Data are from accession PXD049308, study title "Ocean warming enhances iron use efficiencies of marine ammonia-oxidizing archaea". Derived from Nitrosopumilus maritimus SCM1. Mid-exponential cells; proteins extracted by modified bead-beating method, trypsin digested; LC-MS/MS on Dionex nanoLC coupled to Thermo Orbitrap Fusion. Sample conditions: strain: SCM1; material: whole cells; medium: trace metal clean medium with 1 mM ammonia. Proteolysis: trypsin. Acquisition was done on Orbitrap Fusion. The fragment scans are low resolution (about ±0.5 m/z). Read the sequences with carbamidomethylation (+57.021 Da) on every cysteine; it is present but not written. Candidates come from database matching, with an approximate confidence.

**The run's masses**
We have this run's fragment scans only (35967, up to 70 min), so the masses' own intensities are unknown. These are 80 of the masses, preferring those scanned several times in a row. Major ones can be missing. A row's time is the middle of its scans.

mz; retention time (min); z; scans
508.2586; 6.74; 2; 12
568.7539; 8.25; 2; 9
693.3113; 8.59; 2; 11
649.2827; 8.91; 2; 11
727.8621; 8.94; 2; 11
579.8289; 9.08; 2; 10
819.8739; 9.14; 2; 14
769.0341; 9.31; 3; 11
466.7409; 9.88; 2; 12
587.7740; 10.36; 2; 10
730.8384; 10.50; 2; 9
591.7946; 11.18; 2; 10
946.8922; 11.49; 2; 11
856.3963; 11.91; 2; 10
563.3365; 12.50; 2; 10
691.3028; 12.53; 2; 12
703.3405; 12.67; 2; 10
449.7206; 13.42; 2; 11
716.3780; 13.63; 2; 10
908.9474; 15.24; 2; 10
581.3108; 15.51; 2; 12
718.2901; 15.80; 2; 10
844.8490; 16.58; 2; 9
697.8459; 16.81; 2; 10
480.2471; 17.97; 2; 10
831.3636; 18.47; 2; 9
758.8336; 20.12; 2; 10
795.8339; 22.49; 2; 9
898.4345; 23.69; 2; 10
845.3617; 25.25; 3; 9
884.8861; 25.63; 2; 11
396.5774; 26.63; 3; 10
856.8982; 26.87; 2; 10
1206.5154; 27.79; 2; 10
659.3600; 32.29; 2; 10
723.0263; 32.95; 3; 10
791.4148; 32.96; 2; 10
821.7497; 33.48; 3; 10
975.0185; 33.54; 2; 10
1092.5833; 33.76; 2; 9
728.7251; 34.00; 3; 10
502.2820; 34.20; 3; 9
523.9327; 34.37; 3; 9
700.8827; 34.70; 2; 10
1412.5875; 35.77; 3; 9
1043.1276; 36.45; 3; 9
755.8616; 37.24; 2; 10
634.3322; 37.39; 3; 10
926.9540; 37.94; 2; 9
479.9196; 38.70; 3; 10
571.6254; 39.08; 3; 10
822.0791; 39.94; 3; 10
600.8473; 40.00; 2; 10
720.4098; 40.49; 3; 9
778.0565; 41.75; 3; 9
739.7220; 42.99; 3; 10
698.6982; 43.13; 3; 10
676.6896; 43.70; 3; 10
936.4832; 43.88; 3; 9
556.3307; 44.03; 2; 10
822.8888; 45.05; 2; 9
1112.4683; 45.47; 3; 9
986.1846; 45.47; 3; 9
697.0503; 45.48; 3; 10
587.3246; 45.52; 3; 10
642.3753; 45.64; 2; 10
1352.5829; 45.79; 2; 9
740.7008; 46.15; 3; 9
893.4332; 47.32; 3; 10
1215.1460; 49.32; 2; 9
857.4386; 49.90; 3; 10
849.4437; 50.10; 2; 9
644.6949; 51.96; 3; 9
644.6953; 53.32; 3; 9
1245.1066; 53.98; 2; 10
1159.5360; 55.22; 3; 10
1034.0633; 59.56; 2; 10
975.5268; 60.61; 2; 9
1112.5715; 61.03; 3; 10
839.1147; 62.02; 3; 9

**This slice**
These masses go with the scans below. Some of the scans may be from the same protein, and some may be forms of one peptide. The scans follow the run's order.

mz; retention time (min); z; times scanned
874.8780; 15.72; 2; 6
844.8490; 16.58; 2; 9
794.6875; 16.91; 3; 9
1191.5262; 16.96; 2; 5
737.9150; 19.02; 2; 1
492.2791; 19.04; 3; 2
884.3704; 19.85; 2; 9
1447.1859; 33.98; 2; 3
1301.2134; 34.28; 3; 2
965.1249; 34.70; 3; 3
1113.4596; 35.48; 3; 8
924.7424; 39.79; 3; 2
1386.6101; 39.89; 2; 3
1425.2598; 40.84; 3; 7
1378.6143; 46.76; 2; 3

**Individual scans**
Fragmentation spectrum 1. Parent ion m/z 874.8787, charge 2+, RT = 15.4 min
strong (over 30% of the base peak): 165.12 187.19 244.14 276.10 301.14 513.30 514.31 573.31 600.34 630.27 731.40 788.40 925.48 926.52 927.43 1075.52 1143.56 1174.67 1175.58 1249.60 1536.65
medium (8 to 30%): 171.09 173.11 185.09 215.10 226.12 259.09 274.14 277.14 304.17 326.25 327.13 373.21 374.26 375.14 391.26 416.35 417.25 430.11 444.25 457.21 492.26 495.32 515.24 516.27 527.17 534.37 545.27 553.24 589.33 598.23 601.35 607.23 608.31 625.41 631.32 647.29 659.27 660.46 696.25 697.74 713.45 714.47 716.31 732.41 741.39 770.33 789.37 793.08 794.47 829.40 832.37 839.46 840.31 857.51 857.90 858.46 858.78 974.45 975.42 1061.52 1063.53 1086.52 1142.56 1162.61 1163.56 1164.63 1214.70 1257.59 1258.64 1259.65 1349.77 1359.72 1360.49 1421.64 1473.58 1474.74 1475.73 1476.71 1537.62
Proposed sequence: FQDTDGCPDLSPDGPK (99%)
From: Thrombospondin type 3 repeat (Nmar_1527, A9A4W9)
Interpreted peaks: 244.14 [y2 +PK], 301.14 [y3 +G], 416.35 [y4 +D], 513.30 [y5 +P], 600.34 [y6 +S], 713.45 [y7 +L], 925.48 [y9 +PD], 1142.56 [y11 +GC], 1257.59 [y12 +D], 1473.58 [y14 +DT], 276.10 [b2 +FQ], 391.26 [b3 +D], 492.26 [b4 +T], 607.23 [b5 +D], 226.12 [y2-18], 259.09 [b2-17], 373.21 [b3-18], 647.29 [b6-17]

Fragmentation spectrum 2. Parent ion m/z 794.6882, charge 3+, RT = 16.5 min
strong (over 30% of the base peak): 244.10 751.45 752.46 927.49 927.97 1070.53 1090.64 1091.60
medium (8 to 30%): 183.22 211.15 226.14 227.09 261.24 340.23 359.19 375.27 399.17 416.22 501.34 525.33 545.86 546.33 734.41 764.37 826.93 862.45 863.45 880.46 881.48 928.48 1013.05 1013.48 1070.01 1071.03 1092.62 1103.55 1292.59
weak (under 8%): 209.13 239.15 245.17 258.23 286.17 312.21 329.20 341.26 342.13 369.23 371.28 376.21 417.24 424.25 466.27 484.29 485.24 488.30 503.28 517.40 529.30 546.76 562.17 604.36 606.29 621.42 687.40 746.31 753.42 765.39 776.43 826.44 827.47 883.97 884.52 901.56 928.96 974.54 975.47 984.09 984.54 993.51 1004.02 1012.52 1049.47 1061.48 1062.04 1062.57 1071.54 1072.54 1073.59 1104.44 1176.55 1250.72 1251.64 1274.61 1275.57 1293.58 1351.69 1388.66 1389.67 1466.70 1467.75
Proposed sequence: DQDGISDGKDTCPLEPETYNK (99%)
From: Thrombospondin type 3 repeat (Nmar_1527, A9A4W9)
Interpreted peaks: 261.24 [y2 +NK], 424.25 [y3 +Y], 525.33 [y4 +T], 751.45 [y6 +PE], 880.46 [y7 +E], 993.51 [y8 +L], 1090.64 [y9 +P], 545.86 [y9^2+], 1250.72 [y10 +C], 1351.69 [y11 +T], 1466.70 [y12 +D], 826.44 [y14^2+ +GK], 883.97 [y15^2+ +D], 927.49 [y16^2+ +S], 984.09 [y17^2+ +I], 1012.52 [y18^2+ +G], 1070.01 [y19^2+ +D], 244.10 [b2 +DQ], 359.19 [b3 +D], 416.22 [b4 +G], 529.30 [b5 +I], 1292.59 [b12], 862.45 [y7-18], 226.14 [b2-18], 227.09 [b2-17], 342.13 [b3-17], 399.17 [b4-17], 1013.48 [b10-18], 501.34 [a5], 417.24 [b4 iso1], 752.46 [y6 iso1], 881.48 [y7 iso1], 1091.60 [y9 iso1], 1293.58 [b12 iso1], 1467.75 [y12 iso1]

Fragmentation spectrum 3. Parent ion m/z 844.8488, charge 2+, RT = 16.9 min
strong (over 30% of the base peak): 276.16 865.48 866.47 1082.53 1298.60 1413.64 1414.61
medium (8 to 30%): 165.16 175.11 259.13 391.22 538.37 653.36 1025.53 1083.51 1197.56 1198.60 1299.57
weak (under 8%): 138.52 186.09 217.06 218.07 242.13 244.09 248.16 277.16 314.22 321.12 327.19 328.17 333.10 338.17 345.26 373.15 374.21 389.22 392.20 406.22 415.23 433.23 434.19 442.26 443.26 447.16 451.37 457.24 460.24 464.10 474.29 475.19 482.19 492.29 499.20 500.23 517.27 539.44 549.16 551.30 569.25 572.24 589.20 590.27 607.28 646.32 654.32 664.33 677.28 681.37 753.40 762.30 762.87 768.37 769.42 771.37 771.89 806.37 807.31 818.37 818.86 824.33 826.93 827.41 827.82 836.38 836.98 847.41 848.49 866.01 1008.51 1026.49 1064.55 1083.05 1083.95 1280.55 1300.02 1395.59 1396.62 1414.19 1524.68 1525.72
Proposed sequence: FQDTDGCPDDSLYR (99%)
From: Thrombospondin type 3 repeat (Nmar_1527, A9A4W9)
Interpreted peaks: 175.11 [y1 +R], 338.17 [y2 +Y], 451.37 [y3 +L], 538.37 [y4 +S], 653.36 [y5 +D], 768.37 [y6 +D], 865.48 [y7 +P], 1025.53 [y8 +C], 1082.53 [y9 +G], 1197.56 [y10 +D], 1298.60 [y11 +T], 1413.64 [y12 +D], 771.37 [y13^2+ +Q], 276.16 [b2 +FQ], 391.22 [b3 +D], 492.29 [b4 +T], 607.28 [b5 +D], 664.33 [b6 +G], 824.33 [b7 +C], 847.41 [y7-18], 848.49 [y7-17], 1064.55 [y9-18], 1280.55 [y11-18], 1395.59 [y12-18], 1396.62 [y12-17], 1524.68 [y13-17], 259.13 [b2-17], 374.21 [b3-17], 474.29 [b4-18], 475.19 [b4-17], 589.20 [b5-18], 590.27 [b5-17], 646.32 [b6-18], 806.37 [b7-18], 248.16 [a2], 392.20 [b3 iso1], 539.44 [y4 iso1], 654.32 [y5 iso1], 769.42 [y6 iso1], 1026.49 [y8 iso1], 1198.60 [y10 iso1], 1299.57 [y11 iso1], 1525.72 [y13-17 iso1]

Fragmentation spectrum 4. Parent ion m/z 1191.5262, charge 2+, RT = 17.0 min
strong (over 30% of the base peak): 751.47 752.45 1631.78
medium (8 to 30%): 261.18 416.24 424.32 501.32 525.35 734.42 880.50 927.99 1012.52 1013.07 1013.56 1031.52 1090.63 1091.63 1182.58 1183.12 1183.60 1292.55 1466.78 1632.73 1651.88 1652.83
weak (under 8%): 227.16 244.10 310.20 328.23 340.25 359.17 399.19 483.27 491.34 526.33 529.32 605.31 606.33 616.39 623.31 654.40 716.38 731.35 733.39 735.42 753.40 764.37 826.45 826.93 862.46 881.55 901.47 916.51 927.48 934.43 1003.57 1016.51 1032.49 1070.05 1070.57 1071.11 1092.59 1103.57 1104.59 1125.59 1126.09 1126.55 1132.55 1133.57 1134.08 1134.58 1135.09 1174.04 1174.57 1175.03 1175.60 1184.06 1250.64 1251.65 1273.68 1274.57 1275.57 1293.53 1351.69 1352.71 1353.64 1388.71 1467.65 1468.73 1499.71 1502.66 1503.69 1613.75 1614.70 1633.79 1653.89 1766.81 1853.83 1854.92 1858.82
Same neutral mass as scan 2, in a different charge state and at about the same time. The peaks in common include scan 2's y9, y10, y11, y12, y14^2+, y16^2+, y18^2+ and y19^2+.
Proposed sequence: DQDGISDGKDTCPLEPETYNK (99%)
From: Thrombospondin type 3 repeat (Nmar_1527, A9A4W9)
Interpreted peaks: 261.18 [y2 +NK], 424.32 [y3 +Y], 525.35 [y4 +T], 654.40 [y5 +E], 751.47 [y6 +P], 880.50 [y7 +E], 1090.63 [y9 +PL], 1250.64 [y10 +C], 1351.69 [y11 +T], 1466.78 [y12 +D], 1651.88 [y14 +GK], 826.45 [y14^2+], 1766.81 [y15 +D], 1853.83 [y16 +S], 927.48 [y16^2+], 1012.52 [y18^2+ +GI], 1070.05 [y19^2+ +D], 1134.08 [y20^2+ +Q], 244.10 [b2 +DQ], 359.17 [b3 +D], 416.24 [b4 +G], 529.32 [b5 +I], 616.39 [b6 +S], 731.35 [b7 +D], 916.51 [b9 +GK], 1031.52 [b10 +D], 1132.55 [b11 +T], 1292.55 [b12 +C], 1502.66 [b14 +PL], 1631.78 [b15 +E], 733.39 [y6-18], 862.46 [y7-18], 227.16 [b2-17], 399.19 [b4-17], 1274.57 [b12-18], 1613.75 [b15-18], 501.32 [a5], 1182.58 [prec-18^2+], 526.33 [y4 iso1], 752.45 [y6 iso1], 881.55 [y7 iso1], 1032.49 [b10 iso1], 1091.63 [y9 iso1], 1133.57 [b11 iso1], 1251.65 [y10 iso1], 1293.53 [b12 iso1], 1352.71 [y11 iso1], 1467.65 [y12 iso1], 1503.69 [b14 iso1], 1632.73 [b15 iso1], 1652.83 [y14 iso1], 1854.92 [y16 iso1]

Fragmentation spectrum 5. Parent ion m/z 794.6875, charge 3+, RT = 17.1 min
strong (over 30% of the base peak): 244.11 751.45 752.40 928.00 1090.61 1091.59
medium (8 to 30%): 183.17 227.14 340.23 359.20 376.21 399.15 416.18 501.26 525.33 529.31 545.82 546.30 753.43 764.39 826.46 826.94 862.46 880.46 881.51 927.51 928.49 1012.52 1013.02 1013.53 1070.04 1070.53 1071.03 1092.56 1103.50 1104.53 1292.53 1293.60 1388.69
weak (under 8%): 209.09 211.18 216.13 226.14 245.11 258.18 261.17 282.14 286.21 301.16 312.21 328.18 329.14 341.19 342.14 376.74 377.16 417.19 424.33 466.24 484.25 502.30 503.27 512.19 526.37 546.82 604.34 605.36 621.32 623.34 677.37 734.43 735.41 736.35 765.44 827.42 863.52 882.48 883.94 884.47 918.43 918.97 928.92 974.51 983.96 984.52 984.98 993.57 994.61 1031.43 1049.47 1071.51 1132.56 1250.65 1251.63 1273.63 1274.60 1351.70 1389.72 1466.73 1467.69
Same precursor as scan 2. Recurring here: that scan's y11, y12, y14^2+, y15^2+, y16^2+, y17^2+, y18^2+ and y19^2+.
Proposed sequence: DQDGISDGKDTCPLEPETYNK (99%)
From: Thrombospondin type 3 repeat (Nmar_1527, A9A4W9)
Interpreted peaks: 261.17 [y2 +NK], 424.33 [y3 +Y], 525.33 [y4 +T], 751.45 [y6 +PE], 376.21 [y6^2+], 880.46 [y7 +E], 993.57 [y8 +L], 1090.61 [y9 +P], 545.82 [y9^2+], 1250.65 [y10 +C], 1351.70 [y11 +T], 1466.73 [y12 +D], 826.46 [y14^2+ +GK], 883.94 [y15^2+ +D], 927.51 [y16^2+ +S], 983.96 [y17^2+ +I], 1012.52 [y18^2+ +G], 1070.04 [y19^2+ +D], 244.11 [b2 +DQ], 359.20 [b3 +D], 416.18 [b4 +G], 529.31 [b5 +I], 1031.43 [b10], 1132.56 [b11 +T], 1292.53 [b12 +C], 862.46 [y7-18], 226.14 [b2-18], 227.14 [b2-17], 342.14 [b3-17], 399.15 [b4-17], 1274.60 [b12-18], 216.13 [a2], 501.26 [a5], 417.19 [b4 iso1], 526.37 [y4 iso1], 752.40 [y6 iso1], 994.61 [y8 iso1], 1091.59 [y9 iso1], 1251.63 [y10 iso1], 1293.60 [b12 iso1], 1467.69 [y12 iso1]

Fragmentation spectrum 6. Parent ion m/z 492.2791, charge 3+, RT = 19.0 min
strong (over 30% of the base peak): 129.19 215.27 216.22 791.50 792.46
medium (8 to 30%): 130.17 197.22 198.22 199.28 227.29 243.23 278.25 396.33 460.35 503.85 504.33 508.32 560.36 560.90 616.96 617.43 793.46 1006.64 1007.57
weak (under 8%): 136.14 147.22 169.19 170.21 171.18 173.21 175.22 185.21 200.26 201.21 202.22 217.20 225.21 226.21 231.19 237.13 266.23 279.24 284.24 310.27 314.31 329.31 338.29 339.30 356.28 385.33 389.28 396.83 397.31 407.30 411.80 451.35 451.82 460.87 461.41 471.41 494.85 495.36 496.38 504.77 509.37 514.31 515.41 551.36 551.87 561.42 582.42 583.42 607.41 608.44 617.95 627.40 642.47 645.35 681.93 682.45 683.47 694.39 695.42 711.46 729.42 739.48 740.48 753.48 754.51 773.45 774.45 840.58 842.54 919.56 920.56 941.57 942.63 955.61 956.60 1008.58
Proposed sequence: EIIISKPSVTEMK (99%)
From: Nascent polypeptide-associated complex protein (nac, A9A620)
Interpreted peaks: 147.22 [y1 +K], 278.25 [y2 +M], 407.30 [y3 +E], 508.32 [y4 +T], 607.41 [y5 +V], 694.39 [y6 +S], 791.50 [y7 +P], 396.33 [y7^2+], 919.56 [y8 +K], 460.35 [y8^2+], 1006.64 [y9 +S], 503.85 [y9^2+], 560.36 [y10^2+ +I], 616.96 [y11^2+ +I], 243.23 [b2 +EI], 356.28 [b3 +I], 129.19 [y1-18], 389.28 [y3-18], 225.21 [b2-18], 338.29 [b3-18], 215.27 [a2], 509.37 [y4 iso1], 695.42 [y6 iso1], 792.46 [y7 iso1], 920.56 [y8 iso1], 1007.57 [y9 iso1]

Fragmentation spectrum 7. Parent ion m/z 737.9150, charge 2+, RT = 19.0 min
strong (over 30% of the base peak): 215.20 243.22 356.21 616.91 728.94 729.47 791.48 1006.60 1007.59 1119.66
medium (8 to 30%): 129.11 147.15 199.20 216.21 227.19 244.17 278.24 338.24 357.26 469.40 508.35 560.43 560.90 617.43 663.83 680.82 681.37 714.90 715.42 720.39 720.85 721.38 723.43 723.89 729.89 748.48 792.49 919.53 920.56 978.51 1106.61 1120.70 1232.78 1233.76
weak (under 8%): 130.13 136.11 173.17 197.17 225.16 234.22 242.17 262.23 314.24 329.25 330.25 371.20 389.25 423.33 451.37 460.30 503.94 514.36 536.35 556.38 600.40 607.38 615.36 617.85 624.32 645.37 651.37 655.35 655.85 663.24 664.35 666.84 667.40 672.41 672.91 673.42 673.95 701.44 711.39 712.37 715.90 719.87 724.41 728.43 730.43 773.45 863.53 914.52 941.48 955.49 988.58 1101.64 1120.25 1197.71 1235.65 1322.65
The same neutral mass as scan 6, in a different charge state and at about the same time. Recurring here: scan 6's y5, y7, y8, y8^2+, y9, y9^2+, y10^2+ and y11^2+.
Proposed sequence: EIIISKPSVTEMK (99%)
From: Nascent polypeptide-associated complex protein (nac, A9A620)
Interpreted peaks: 147.15 [y1 +K], 278.24 [y2 +M], 508.35 [y4 +TE], 607.38 [y5 +V], 791.48 [y7 +PS], 919.53 [y8 +K], 460.30 [y8^2+], 1006.60 [y9 +S], 503.94 [y9^2+], 1119.66 [y10 +I], 560.43 [y10^2+], 1232.78 [y11 +I], 616.91 [y11^2+], 243.22 [b2 +EI], 356.21 [b3 +I], 469.40 [b4 +I], 556.38 [b5 +S], 1197.71 [b11], 129.11 [y1-18], 389.25 [y3-18], 773.45 [y7-18], 988.58 [y9-18], 1101.64 [y10-18], 225.16 [b2-18], 338.24 [b3-18], 451.37 [b4-18], 667.40 [b6-17], 215.20 [a2], 728.94 [prec-18^2+], 357.26 [b3 iso1], 792.49 [y7 iso1], 920.56 [y8 iso1], 1007.59 [y9 iso1], 1233.76 [y11 iso1]

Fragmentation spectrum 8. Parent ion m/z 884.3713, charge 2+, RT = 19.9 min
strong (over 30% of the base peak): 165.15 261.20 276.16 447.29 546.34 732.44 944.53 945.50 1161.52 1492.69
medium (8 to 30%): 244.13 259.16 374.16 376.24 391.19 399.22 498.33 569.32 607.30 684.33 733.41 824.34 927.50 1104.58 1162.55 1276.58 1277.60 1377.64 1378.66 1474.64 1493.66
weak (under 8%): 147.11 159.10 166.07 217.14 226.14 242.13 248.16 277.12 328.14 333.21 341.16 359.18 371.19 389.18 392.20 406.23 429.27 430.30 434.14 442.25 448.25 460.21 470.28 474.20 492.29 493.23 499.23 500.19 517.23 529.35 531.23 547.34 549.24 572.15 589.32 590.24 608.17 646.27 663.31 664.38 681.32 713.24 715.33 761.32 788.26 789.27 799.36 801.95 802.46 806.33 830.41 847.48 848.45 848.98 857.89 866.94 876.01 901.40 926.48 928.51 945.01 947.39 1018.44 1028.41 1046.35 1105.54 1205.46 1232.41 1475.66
Proposed sequence: FQDTDGCPDWVADNK (99%)
From: Thrombospondin type 3 repeat (Nmar_1527, A9A4W9)
Interpreted peaks: 147.11 [y1 +K], 261.20 [y2 +N], 376.24 [y3 +D], 447.29 [y4 +A], 546.34 [y5 +V], 732.44 [y6 +W], 847.48 [y7 +D], 944.53 [y8 +P], 1104.58 [y9 +C], 1161.52 [y10 +G], 1276.58 [y11 +D], 1377.64 [y12 +T], 1492.69 [y13 +D], 276.16 [b2 +FQ], 391.19 [b3 +D], 492.29 [b4 +T], 607.30 [b5 +D], 664.38 [b6 +G], 824.34 [b7 +C], 244.13 [y2-17], 359.18 [y3-17], 429.27 [y4-18], 430.30 [y4-17], 529.35 [y5-17], 715.33 [y6-17], 830.41 [y7-17], 926.48 [y8-18], 927.50 [y8-17], 1474.64 [y13-18], 259.16 [b2-17], 374.16 [b3-17], 474.20 [b4-18], 589.32 [b5-18], 590.24 [b5-17], 646.27 [b6-18], 806.33 [b7-18], 1018.44 [b9-18], 1205.46 [b10-17], 248.16 [a2], 159.10 [immonium W], 392.20 [b3 iso1], 448.25 [y4 iso1], 547.34 [y5 iso1], 608.17 [b5 iso1], 733.41 [y6 iso1], 848.45 [y7 iso1], 928.51 [y8-17 iso1], 1105.54 [y9 iso1], 1162.55 [y10 iso1], 1277.60 [y11 iso1], 1378.66 [y12 iso1], 1493.66 [y13 iso1]

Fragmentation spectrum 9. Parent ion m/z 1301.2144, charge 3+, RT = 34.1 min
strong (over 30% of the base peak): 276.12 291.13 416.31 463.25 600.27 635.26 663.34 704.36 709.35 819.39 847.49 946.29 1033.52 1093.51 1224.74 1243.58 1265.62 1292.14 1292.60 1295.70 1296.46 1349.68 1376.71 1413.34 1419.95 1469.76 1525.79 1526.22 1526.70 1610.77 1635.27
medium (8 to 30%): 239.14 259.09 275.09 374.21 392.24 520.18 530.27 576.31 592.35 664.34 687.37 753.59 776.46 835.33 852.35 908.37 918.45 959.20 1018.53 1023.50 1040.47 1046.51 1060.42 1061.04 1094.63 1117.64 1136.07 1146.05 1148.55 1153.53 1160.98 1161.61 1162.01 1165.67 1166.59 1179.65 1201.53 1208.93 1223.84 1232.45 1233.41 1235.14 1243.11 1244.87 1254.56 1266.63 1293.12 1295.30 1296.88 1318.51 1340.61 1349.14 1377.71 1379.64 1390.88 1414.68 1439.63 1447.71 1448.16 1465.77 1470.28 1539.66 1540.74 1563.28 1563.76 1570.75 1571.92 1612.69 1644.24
Proposed sequence: FQDEDGCPDSVVHQTVGDYDGDGIFDDVDQCPTAK (99%)
From: Thrombospondin type 3 repeat (Nmar_1527, A9A4W9)
Interpreted peaks: 416.31 [y4], 576.31 [y5 +C], 704.36 [y6 +Q], 819.39 [y7 +D], 918.45 [y8 +V], 1033.52 [y9 +D], 1148.55 [y10 +D], 1295.70 [y11 +F], 1465.77 [y13 +GI], 1419.95 [y26^2+], 1525.79 [y28^2+ +PD], 276.12 [b2 +FQ], 520.18 [b4 +DE], 635.26 [b5 +D], 852.35 [b7 +GC], 1349.68 [b12], 1161.61 [b21^2+], 687.37 [y6-17], 1447.71 [y13-18], 1563.76 [y14-17], 374.21 [b3-17], 835.33 [b7-17], 1232.45 [b11-18], 1233.41 [b11-18 iso1]

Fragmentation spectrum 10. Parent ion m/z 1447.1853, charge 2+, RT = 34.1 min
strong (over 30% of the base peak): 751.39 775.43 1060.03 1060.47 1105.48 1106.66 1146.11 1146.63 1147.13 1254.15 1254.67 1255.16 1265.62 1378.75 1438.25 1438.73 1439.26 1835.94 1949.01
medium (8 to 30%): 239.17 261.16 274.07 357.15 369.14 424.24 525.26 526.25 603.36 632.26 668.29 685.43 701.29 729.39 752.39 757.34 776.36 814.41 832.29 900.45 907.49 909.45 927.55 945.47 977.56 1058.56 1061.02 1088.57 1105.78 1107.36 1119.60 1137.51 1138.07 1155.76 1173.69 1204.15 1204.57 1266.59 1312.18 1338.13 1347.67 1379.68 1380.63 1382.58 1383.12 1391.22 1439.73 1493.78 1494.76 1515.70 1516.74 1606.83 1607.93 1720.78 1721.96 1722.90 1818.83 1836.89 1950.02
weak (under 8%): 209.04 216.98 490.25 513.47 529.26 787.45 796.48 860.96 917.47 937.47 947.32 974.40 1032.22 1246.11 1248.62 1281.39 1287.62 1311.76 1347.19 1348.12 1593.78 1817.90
Proposed sequence: LSADTDGDGIIDNLDLCPTRPETYNK (99%)
From: Thrombospondin type 3 repeat (Nmar_1527, A9A4W9)
Interpreted peaks: 261.16 [y2 +NK], 424.24 [y3 +Y], 525.26 [y4 +T], 751.39 [y6 +PE], 907.49 [y7 +R], 1105.48 [y9 +PT], 1265.62 [y10 +C], 1378.75 [y11 +L], 1493.78 [y12 +D], 1606.83 [y13 +L], 1720.78 [y14 +N], 860.96 [y14^2+], 1835.94 [y15 +D], 1949.01 [y16 +I], 1060.47 [y18^2+ +GI], 1146.11 [y20^2+ +GD], 1254.15 [y22^2+ +TD], 1311.76 [y23^2+ +D], 1347.19 [y24^2+ +A], 603.36 [b6], 775.43 [b8 +GD], 832.29 [b9 +G], 945.47 [b10 +I], 1058.56 [b11 +I], 1173.69 [b12 +D], 1287.62 [b13 +N], 1515.70 [b15 +LD], 1088.57 [y9-17], 1248.62 [y10-17], 1817.90 [y15-18], 369.14 [b4-18], 757.34 [b8-18], 814.41 [b9-18], 927.55 [b10-18], 632.26 [a7], 917.47 [a10], 1438.25 [prec-18^2+], 526.25 [y4 iso1], 752.39 [y6 iso1], 776.36 [b8 iso1], 1266.59 [y10 iso1], 1379.68 [y11 iso1], 1494.76 [y12 iso1], 1516.74 [b15 iso1], 1607.93 [y13 iso1], 1721.96 [y14 iso1], 1836.89 [y15 iso1], 1950.02 [y16 iso1]

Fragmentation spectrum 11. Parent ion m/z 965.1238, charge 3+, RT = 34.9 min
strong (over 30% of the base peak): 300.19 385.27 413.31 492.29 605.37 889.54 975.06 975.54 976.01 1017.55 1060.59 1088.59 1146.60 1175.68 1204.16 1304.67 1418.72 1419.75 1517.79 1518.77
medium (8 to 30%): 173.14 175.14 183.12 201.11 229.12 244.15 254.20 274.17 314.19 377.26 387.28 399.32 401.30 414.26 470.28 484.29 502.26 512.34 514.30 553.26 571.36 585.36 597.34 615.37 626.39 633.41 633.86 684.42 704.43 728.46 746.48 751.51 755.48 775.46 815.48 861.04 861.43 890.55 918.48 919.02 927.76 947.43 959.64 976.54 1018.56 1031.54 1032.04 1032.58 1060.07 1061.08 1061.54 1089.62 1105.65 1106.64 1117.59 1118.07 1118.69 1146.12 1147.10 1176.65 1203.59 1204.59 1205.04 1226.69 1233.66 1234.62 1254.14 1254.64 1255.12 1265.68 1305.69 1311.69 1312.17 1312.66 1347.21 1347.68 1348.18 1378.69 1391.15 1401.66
Same neutral mass as scan 10, in a different charge state. Recurring here: scan 10's y10, y11, y14^2+, y18^2+, y20^2+, y22^2+, y23^2+ and y24^2+.
Proposed sequence: LSADTDGDGIIDNLDLCPTRPETYNK (99%)
From: Thrombospondin type 3 repeat (Nmar_1527, A9A4W9)
Interpreted peaks: 751.51 [y6], 1105.65 [y9 +PTR], 1265.68 [y10 +C], 633.41 [y10^2+], 1378.69 [y11 +L], 861.04 [y14^2+ +NLD], 918.48 [y15^2+ +D], 975.06 [y16^2+ +I], 1031.54 [y17^2+ +I], 1060.07 [y18^2+ +G], 1117.59 [y19^2+ +D], 1146.12 [y20^2+ +G], 1203.59 [y21^2+ +D], 1254.14 [y22^2+ +T], 1311.69 [y23^2+ +D], 1347.21 [y24^2+ +A], 201.11 [b2 +LS], 387.28 [b4 +AD], 775.46 [b8], 183.12 [b2-18], 470.28 [b5-18], 1226.69 [b23-18^2+], 173.14 [a2], 244.15 [a3 or y2-17]

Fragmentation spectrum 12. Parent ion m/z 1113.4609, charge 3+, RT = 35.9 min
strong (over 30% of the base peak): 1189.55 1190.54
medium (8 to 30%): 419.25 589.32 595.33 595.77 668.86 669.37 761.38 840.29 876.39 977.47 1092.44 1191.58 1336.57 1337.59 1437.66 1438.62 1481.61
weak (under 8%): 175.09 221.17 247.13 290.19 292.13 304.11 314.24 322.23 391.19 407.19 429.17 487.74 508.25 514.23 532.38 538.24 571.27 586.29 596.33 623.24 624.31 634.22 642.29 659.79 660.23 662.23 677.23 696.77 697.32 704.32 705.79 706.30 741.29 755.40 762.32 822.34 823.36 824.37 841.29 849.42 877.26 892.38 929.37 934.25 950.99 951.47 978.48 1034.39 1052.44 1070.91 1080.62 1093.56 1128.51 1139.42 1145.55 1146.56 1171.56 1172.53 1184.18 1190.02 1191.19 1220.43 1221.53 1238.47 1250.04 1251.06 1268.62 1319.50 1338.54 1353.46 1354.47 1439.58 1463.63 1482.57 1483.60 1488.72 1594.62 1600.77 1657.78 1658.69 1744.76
Proposed sequence: YQDTDGCPDSVDGALSGYTFPDTDGDGIEDR (99%)
From: Thrombospondin type 3 repeat (Nmar_1527, A9A4W9)
Interpreted peaks: 175.09 [y1 +R], 290.19 [y2 +D], 419.25 [y3 +E], 532.38 [y4 +I], 589.32 [y5 +G], 704.32 [y6 +D], 761.38 [y7 +G], 876.39 [y8 +D], 977.47 [y9 +T], 1092.44 [y10 +D], 1189.55 [y11 +P], 1336.57 [y12 +F], 668.86 [y12^2+], 1437.66 [y13 +T], 1600.77 [y14 +Y], 1657.78 [y15 +G], 1744.76 [y16 +S], 929.37 [y17^2+ +L], 1250.04 [y24^2+], 292.13 [b2 +YQ], 407.19 [b3 +D], 508.25 [b4 +T], 623.24 [b5 +D], 840.29 [b7 +GC], 1052.44 [b9 +PD], 1139.42 [b10 +S], 1238.47 [b11 +V], 1353.46 [b12 +D], 1481.61 [b14 +GA], 1594.62 [b15 +L], 951.47 [b18^2+ +SGY], 1171.56 [y11-18], 662.23 [b6-18], 822.34 [b7-18], 1034.39 [b9-18], 1463.63 [b14-18], 595.33 [y11^2+ or a5], 762.32 [y7 iso1], 877.26 [y8 iso1], 978.48 [y9 iso1], 1093.56 [y10 iso1], 1337.59 [y12 iso1], 1354.47 [b12 iso1], 1438.62 [y13 iso1], 1482.57 [b14 iso1], 1658.69 [y15 iso1]

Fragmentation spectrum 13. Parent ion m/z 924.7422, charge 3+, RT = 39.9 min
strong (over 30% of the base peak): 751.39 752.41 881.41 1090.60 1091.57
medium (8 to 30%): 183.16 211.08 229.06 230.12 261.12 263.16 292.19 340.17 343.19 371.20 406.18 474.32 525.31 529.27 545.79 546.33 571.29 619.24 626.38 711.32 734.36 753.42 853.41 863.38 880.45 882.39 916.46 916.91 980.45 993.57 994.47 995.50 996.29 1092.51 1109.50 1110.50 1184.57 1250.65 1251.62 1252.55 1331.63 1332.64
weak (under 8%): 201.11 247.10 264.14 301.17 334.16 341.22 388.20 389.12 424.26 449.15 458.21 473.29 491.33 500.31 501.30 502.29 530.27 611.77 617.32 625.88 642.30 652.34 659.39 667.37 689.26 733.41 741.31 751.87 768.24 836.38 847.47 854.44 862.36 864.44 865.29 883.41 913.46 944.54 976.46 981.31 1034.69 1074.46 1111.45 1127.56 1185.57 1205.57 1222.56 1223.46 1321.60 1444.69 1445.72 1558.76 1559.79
Proposed sequence: FDADM(+15.99)DGILDINDACPLEPETYNK (99%)
From: Thrombospondin type 3 repeat (Nmar_1527, A9A4W9)
Interpreted peaks: 261.12 [y2 +NK], 424.26 [y3 +Y], 525.31 [y4 +T], 751.39 [y6 +PE], 880.45 [y7 +E], 993.57 [y8 +L], 1090.60 [y9 +P], 545.79 [y9^2+], 1250.65 [y10 +C], 625.88 [y10^2+], 1321.60 [y11 +A], 263.16 [b2 +FD], 334.16 [b3 +A], 449.15 [b4 +D], 711.32 [b6 +M(+15.99)D], 768.24 [b7 +G], 881.41 [b8 +I], 994.47 [b9 +L], 1109.50 [b10 +D], 1222.56 [b11 +I], 406.18 [y3-18], 733.41 [y6-18], 734.36 [y6-17], 862.36 [y7-18], 853.41 [a8], 863.38 [b8-18 or y7-17], 882.39 [b8 iso1], 995.50 [b9 iso1], 1251.62 [y10 iso1]

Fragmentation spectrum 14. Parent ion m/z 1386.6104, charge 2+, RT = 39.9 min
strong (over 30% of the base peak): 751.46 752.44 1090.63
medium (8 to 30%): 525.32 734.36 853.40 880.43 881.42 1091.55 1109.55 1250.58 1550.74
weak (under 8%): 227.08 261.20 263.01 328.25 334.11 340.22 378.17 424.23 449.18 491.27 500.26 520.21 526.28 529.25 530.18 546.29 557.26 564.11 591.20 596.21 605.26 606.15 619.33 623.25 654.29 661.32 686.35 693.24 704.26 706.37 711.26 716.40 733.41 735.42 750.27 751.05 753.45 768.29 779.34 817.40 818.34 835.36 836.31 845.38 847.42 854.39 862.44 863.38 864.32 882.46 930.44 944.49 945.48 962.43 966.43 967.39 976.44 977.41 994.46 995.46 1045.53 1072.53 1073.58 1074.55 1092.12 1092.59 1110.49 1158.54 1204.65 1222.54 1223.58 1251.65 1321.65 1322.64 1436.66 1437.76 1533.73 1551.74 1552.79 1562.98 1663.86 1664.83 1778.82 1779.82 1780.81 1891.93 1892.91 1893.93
The same neutral mass as scan 13, at another charge and at about the same time. The peaks in common include scan 13's y2, y3, y4, y6, y7, y9, y10 and y11.
Proposed sequence: FDADM(+15.99)DGILDINDACPLEPETYNK (99%)
From: Thrombospondin type 3 repeat (Nmar_1527, A9A4W9)
Interpreted peaks: 261.20 [y2 +NK], 424.23 [y3 +Y], 525.32 [y4 +T], 654.29 [y5 +E], 751.46 [y6 +P], 880.43 [y7 +E], 1090.63 [y9 +PL], 1250.58 [y10 +C], 1321.65 [y11 +A], 1436.66 [y12 +D], 1550.74 [y13 +N], 1663.86 [y14 +I], 1778.82 [y15 +D], 1891.93 [y16 +L], 263.01 [b2 +FD], 334.11 [b3 +A], 449.18 [b4 +D], 596.21 [b5 +M(+15.99)], 711.26 [b6 +D], 768.29 [b7 +G], 881.42 [b8 +I], 994.46 [b9 +L], 1109.55 [b10 +D], 1222.54 [b11 +I], 733.41 [y6-18], 734.36 [y6-17], 862.44 [y7-18], 1072.53 [y9-18], 1533.73 [y13-17], 693.24 [b6-18], 750.27 [b7-18], 1204.65 [b11-18], 853.40 [a8], 966.43 [a9], 526.28 [y4 iso1], 735.42 [y6-17 iso1], 752.44 [y6 iso1], 882.46 [b8 iso1], 995.46 [b9 iso1], 1110.49 [b10 iso1], 1223.58 [b11 iso1], 1251.65 [y10 iso1], 1322.64 [y11 iso1], 1437.76 [y12 iso1], 1551.74 [y13 iso1]

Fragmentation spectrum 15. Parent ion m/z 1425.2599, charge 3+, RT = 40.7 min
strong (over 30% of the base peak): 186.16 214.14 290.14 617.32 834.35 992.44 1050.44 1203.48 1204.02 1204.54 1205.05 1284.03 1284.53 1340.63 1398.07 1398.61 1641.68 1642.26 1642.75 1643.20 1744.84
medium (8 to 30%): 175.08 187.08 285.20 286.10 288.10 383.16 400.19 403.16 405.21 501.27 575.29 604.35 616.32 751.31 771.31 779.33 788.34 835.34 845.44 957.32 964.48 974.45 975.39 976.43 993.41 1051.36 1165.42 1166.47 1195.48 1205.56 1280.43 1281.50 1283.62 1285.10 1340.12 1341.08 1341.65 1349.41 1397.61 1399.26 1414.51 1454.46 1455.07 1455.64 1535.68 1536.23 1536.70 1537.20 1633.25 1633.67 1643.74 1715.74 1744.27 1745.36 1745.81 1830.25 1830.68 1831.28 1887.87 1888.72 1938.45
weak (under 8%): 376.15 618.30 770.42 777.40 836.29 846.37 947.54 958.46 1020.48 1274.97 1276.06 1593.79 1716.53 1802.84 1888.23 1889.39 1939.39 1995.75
Proposed sequence: NVADTDGDGFPDYLDLCPNRPETFNGIDDTDGCPDDDR (99%)
From: Thrombospondin type 3 repeat (Nmar_1527, A9A4W9)
Interpreted peaks: 175.08 [y1 +R], 290.14 [y2 +D], 405.21 [y3 +D], 617.32 [y5 +PD], 777.40 [y6 +C], 834.35 [y7 +G], 1050.44 [y9 +TD], 1165.42 [y10 +D], 1280.43 [y11 +D], 1203.48 [y21^2+], 1283.62 [y22^2+ +C], 1340.12 [y23^2+ +L], 1397.61 [y24^2+ +D], 1454.46 [y25^2+ +L], 1535.68 [y26^2+ +Y], 1641.68 [y28^2+ +PD], 1830.25 [y32^2+], 1995.75 [y35^2+ +DTD], 214.14 [b2 +NV], 285.20 [b3 +A], 400.19 [b4 +D], 501.27 [b5 +T], 616.32 [b6 +D], 788.34 [b8 +GD], 845.44 [b9 +G], 992.44 [b10 +F], 383.16 [b4-17], 771.31 [b8-17], 974.45 [b10-18], 186.16 [a2], 964.48 [a10], 618.30 [y5 iso1], 835.34 [y7 iso1], 846.37 [b9 iso1], 993.41 [b10 iso1], 1051.36 [y9 iso1], 1166.47 [y10 iso1], 1281.50 [y11 iso1]

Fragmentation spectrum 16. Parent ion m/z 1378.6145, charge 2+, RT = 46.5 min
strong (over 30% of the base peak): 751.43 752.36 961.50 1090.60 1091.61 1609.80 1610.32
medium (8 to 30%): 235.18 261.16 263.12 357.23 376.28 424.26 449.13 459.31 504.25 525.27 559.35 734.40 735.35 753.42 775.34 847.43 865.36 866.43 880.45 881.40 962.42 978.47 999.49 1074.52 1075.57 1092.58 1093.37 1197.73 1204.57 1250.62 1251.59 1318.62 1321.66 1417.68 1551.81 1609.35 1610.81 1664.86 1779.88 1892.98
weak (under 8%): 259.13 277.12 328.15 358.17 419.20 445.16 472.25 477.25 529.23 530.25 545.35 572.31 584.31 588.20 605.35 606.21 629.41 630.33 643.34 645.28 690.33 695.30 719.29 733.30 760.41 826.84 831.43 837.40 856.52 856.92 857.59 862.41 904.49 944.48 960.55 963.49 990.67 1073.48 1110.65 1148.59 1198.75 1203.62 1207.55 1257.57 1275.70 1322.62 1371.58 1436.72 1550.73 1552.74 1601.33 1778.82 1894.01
Compared with scan 13, the neutral mass is about 15.99 Da lighter. Shared peaks include scan 13's y2, y3, y4, y6, y7, y9, y10 and y11. Shifted by that mass: that scan's b6 to 695.30, b8 to 865.36, b9 to 978.47.
Proposed sequence: FDADMDGILDINDACPLEPETYNK (99%)
From: Thrombospondin type 3 repeat (Nmar_1527, A9A4W9)
Interpreted peaks: 261.16 [y2 +NK], 424.26 [y3 +Y], 525.27 [y4 +T], 751.43 [y6 +PE], 880.45 [y7 +E], 1090.60 [y9 +PL], 1250.62 [y10 +C], 1321.66 [y11 +A], 1436.72 [y12 +D], 1550.73 [y13 +N], 1778.82 [y15 +DI], 263.12 [b2 +FD], 449.13 [b4 +AD], 695.30 [b6 +MD], 865.36 [b8 +GI], 978.47 [b9 +L], 733.30 [y6-18], 862.41 [y7-18], 1073.48 [y9-17], 847.43 [b8-18], 960.55 [b9-18], 1417.68 [b13-18], 235.18 [a2], 837.40 [a8], 734.40 [y6-17 or b7-18], 881.40 [y7 iso1], 1091.61 [y9 iso1], 1322.62 [y11 iso1]

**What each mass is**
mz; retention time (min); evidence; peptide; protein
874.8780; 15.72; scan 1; FQDTDGCPDLSPDGPK; Thrombospondin type 3 repeat (A9A4W9)
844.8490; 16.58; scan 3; FQDTDGCPDDSLYR; Thrombospondin type 3 repeat (A9A4W9)
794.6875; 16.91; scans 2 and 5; DQDGISDGKDTCPLEPETYNK; Thrombospondin type 3 repeat (A9A4W9)
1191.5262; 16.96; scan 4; DQDGISDGKDTCPLEPETYNK; Thrombospondin type 3 repeat (A9A4W9)
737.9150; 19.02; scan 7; EIIISKPSVTEMK; nac
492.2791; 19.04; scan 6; EIIISKPSVTEMK; nac
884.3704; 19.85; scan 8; FQDTDGCPDWVADNK; Thrombospondin type 3 repeat (A9A4W9)
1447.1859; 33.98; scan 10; LSADTDGDGIIDNLDLCPTRPETYNK; Thrombospondin type 3 repeat (A9A4W9)
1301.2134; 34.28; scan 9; FQDEDGCPDSVVHQTVGDYDGDGIFDDVDQCPTAK; Thrombospondin type 3 repeat (A9A4W9)
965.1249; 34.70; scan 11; LSADTDGDGIIDNLDLCPTRPETYNK; Thrombospondin type 3 repeat (A9A4W9)
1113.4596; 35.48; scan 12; YQDTDGCPDSVDGALSGYTFPDTDGDGIEDR; Thrombospondin type 3 repeat (A9A4W9)
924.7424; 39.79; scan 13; FDADM(+15.99)DGILDINDACPLEPETYNK; Thrombospondin type 3 repeat (A9A4W9)
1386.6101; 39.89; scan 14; FDADM(+15.99)DGILDINDACPLEPETYNK; Thrombospondin type 3 repeat (A9A4W9)
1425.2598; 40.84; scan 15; NVADTDGDGFPDYLDLCPNRPETFNGIDDTDGCPDDDR; Thrombospondin type 3 repeat (A9A4W9)
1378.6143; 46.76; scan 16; FDADMDGILDINDACPLEPETYNK; Thrombospondin type 3 repeat (A9A4W9)

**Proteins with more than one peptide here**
- Scans 1, 2, 3, 4, 5, 8, 9, 10, 11, 12, 13, 14, 15 and 16: 9 peptides of Thrombospondin type 3 repeat (Nmar_1527, A9A4W9). These scans cover residues 93-146, 152-203, 314-377, 464-498 and 504-518 of its 722 residues.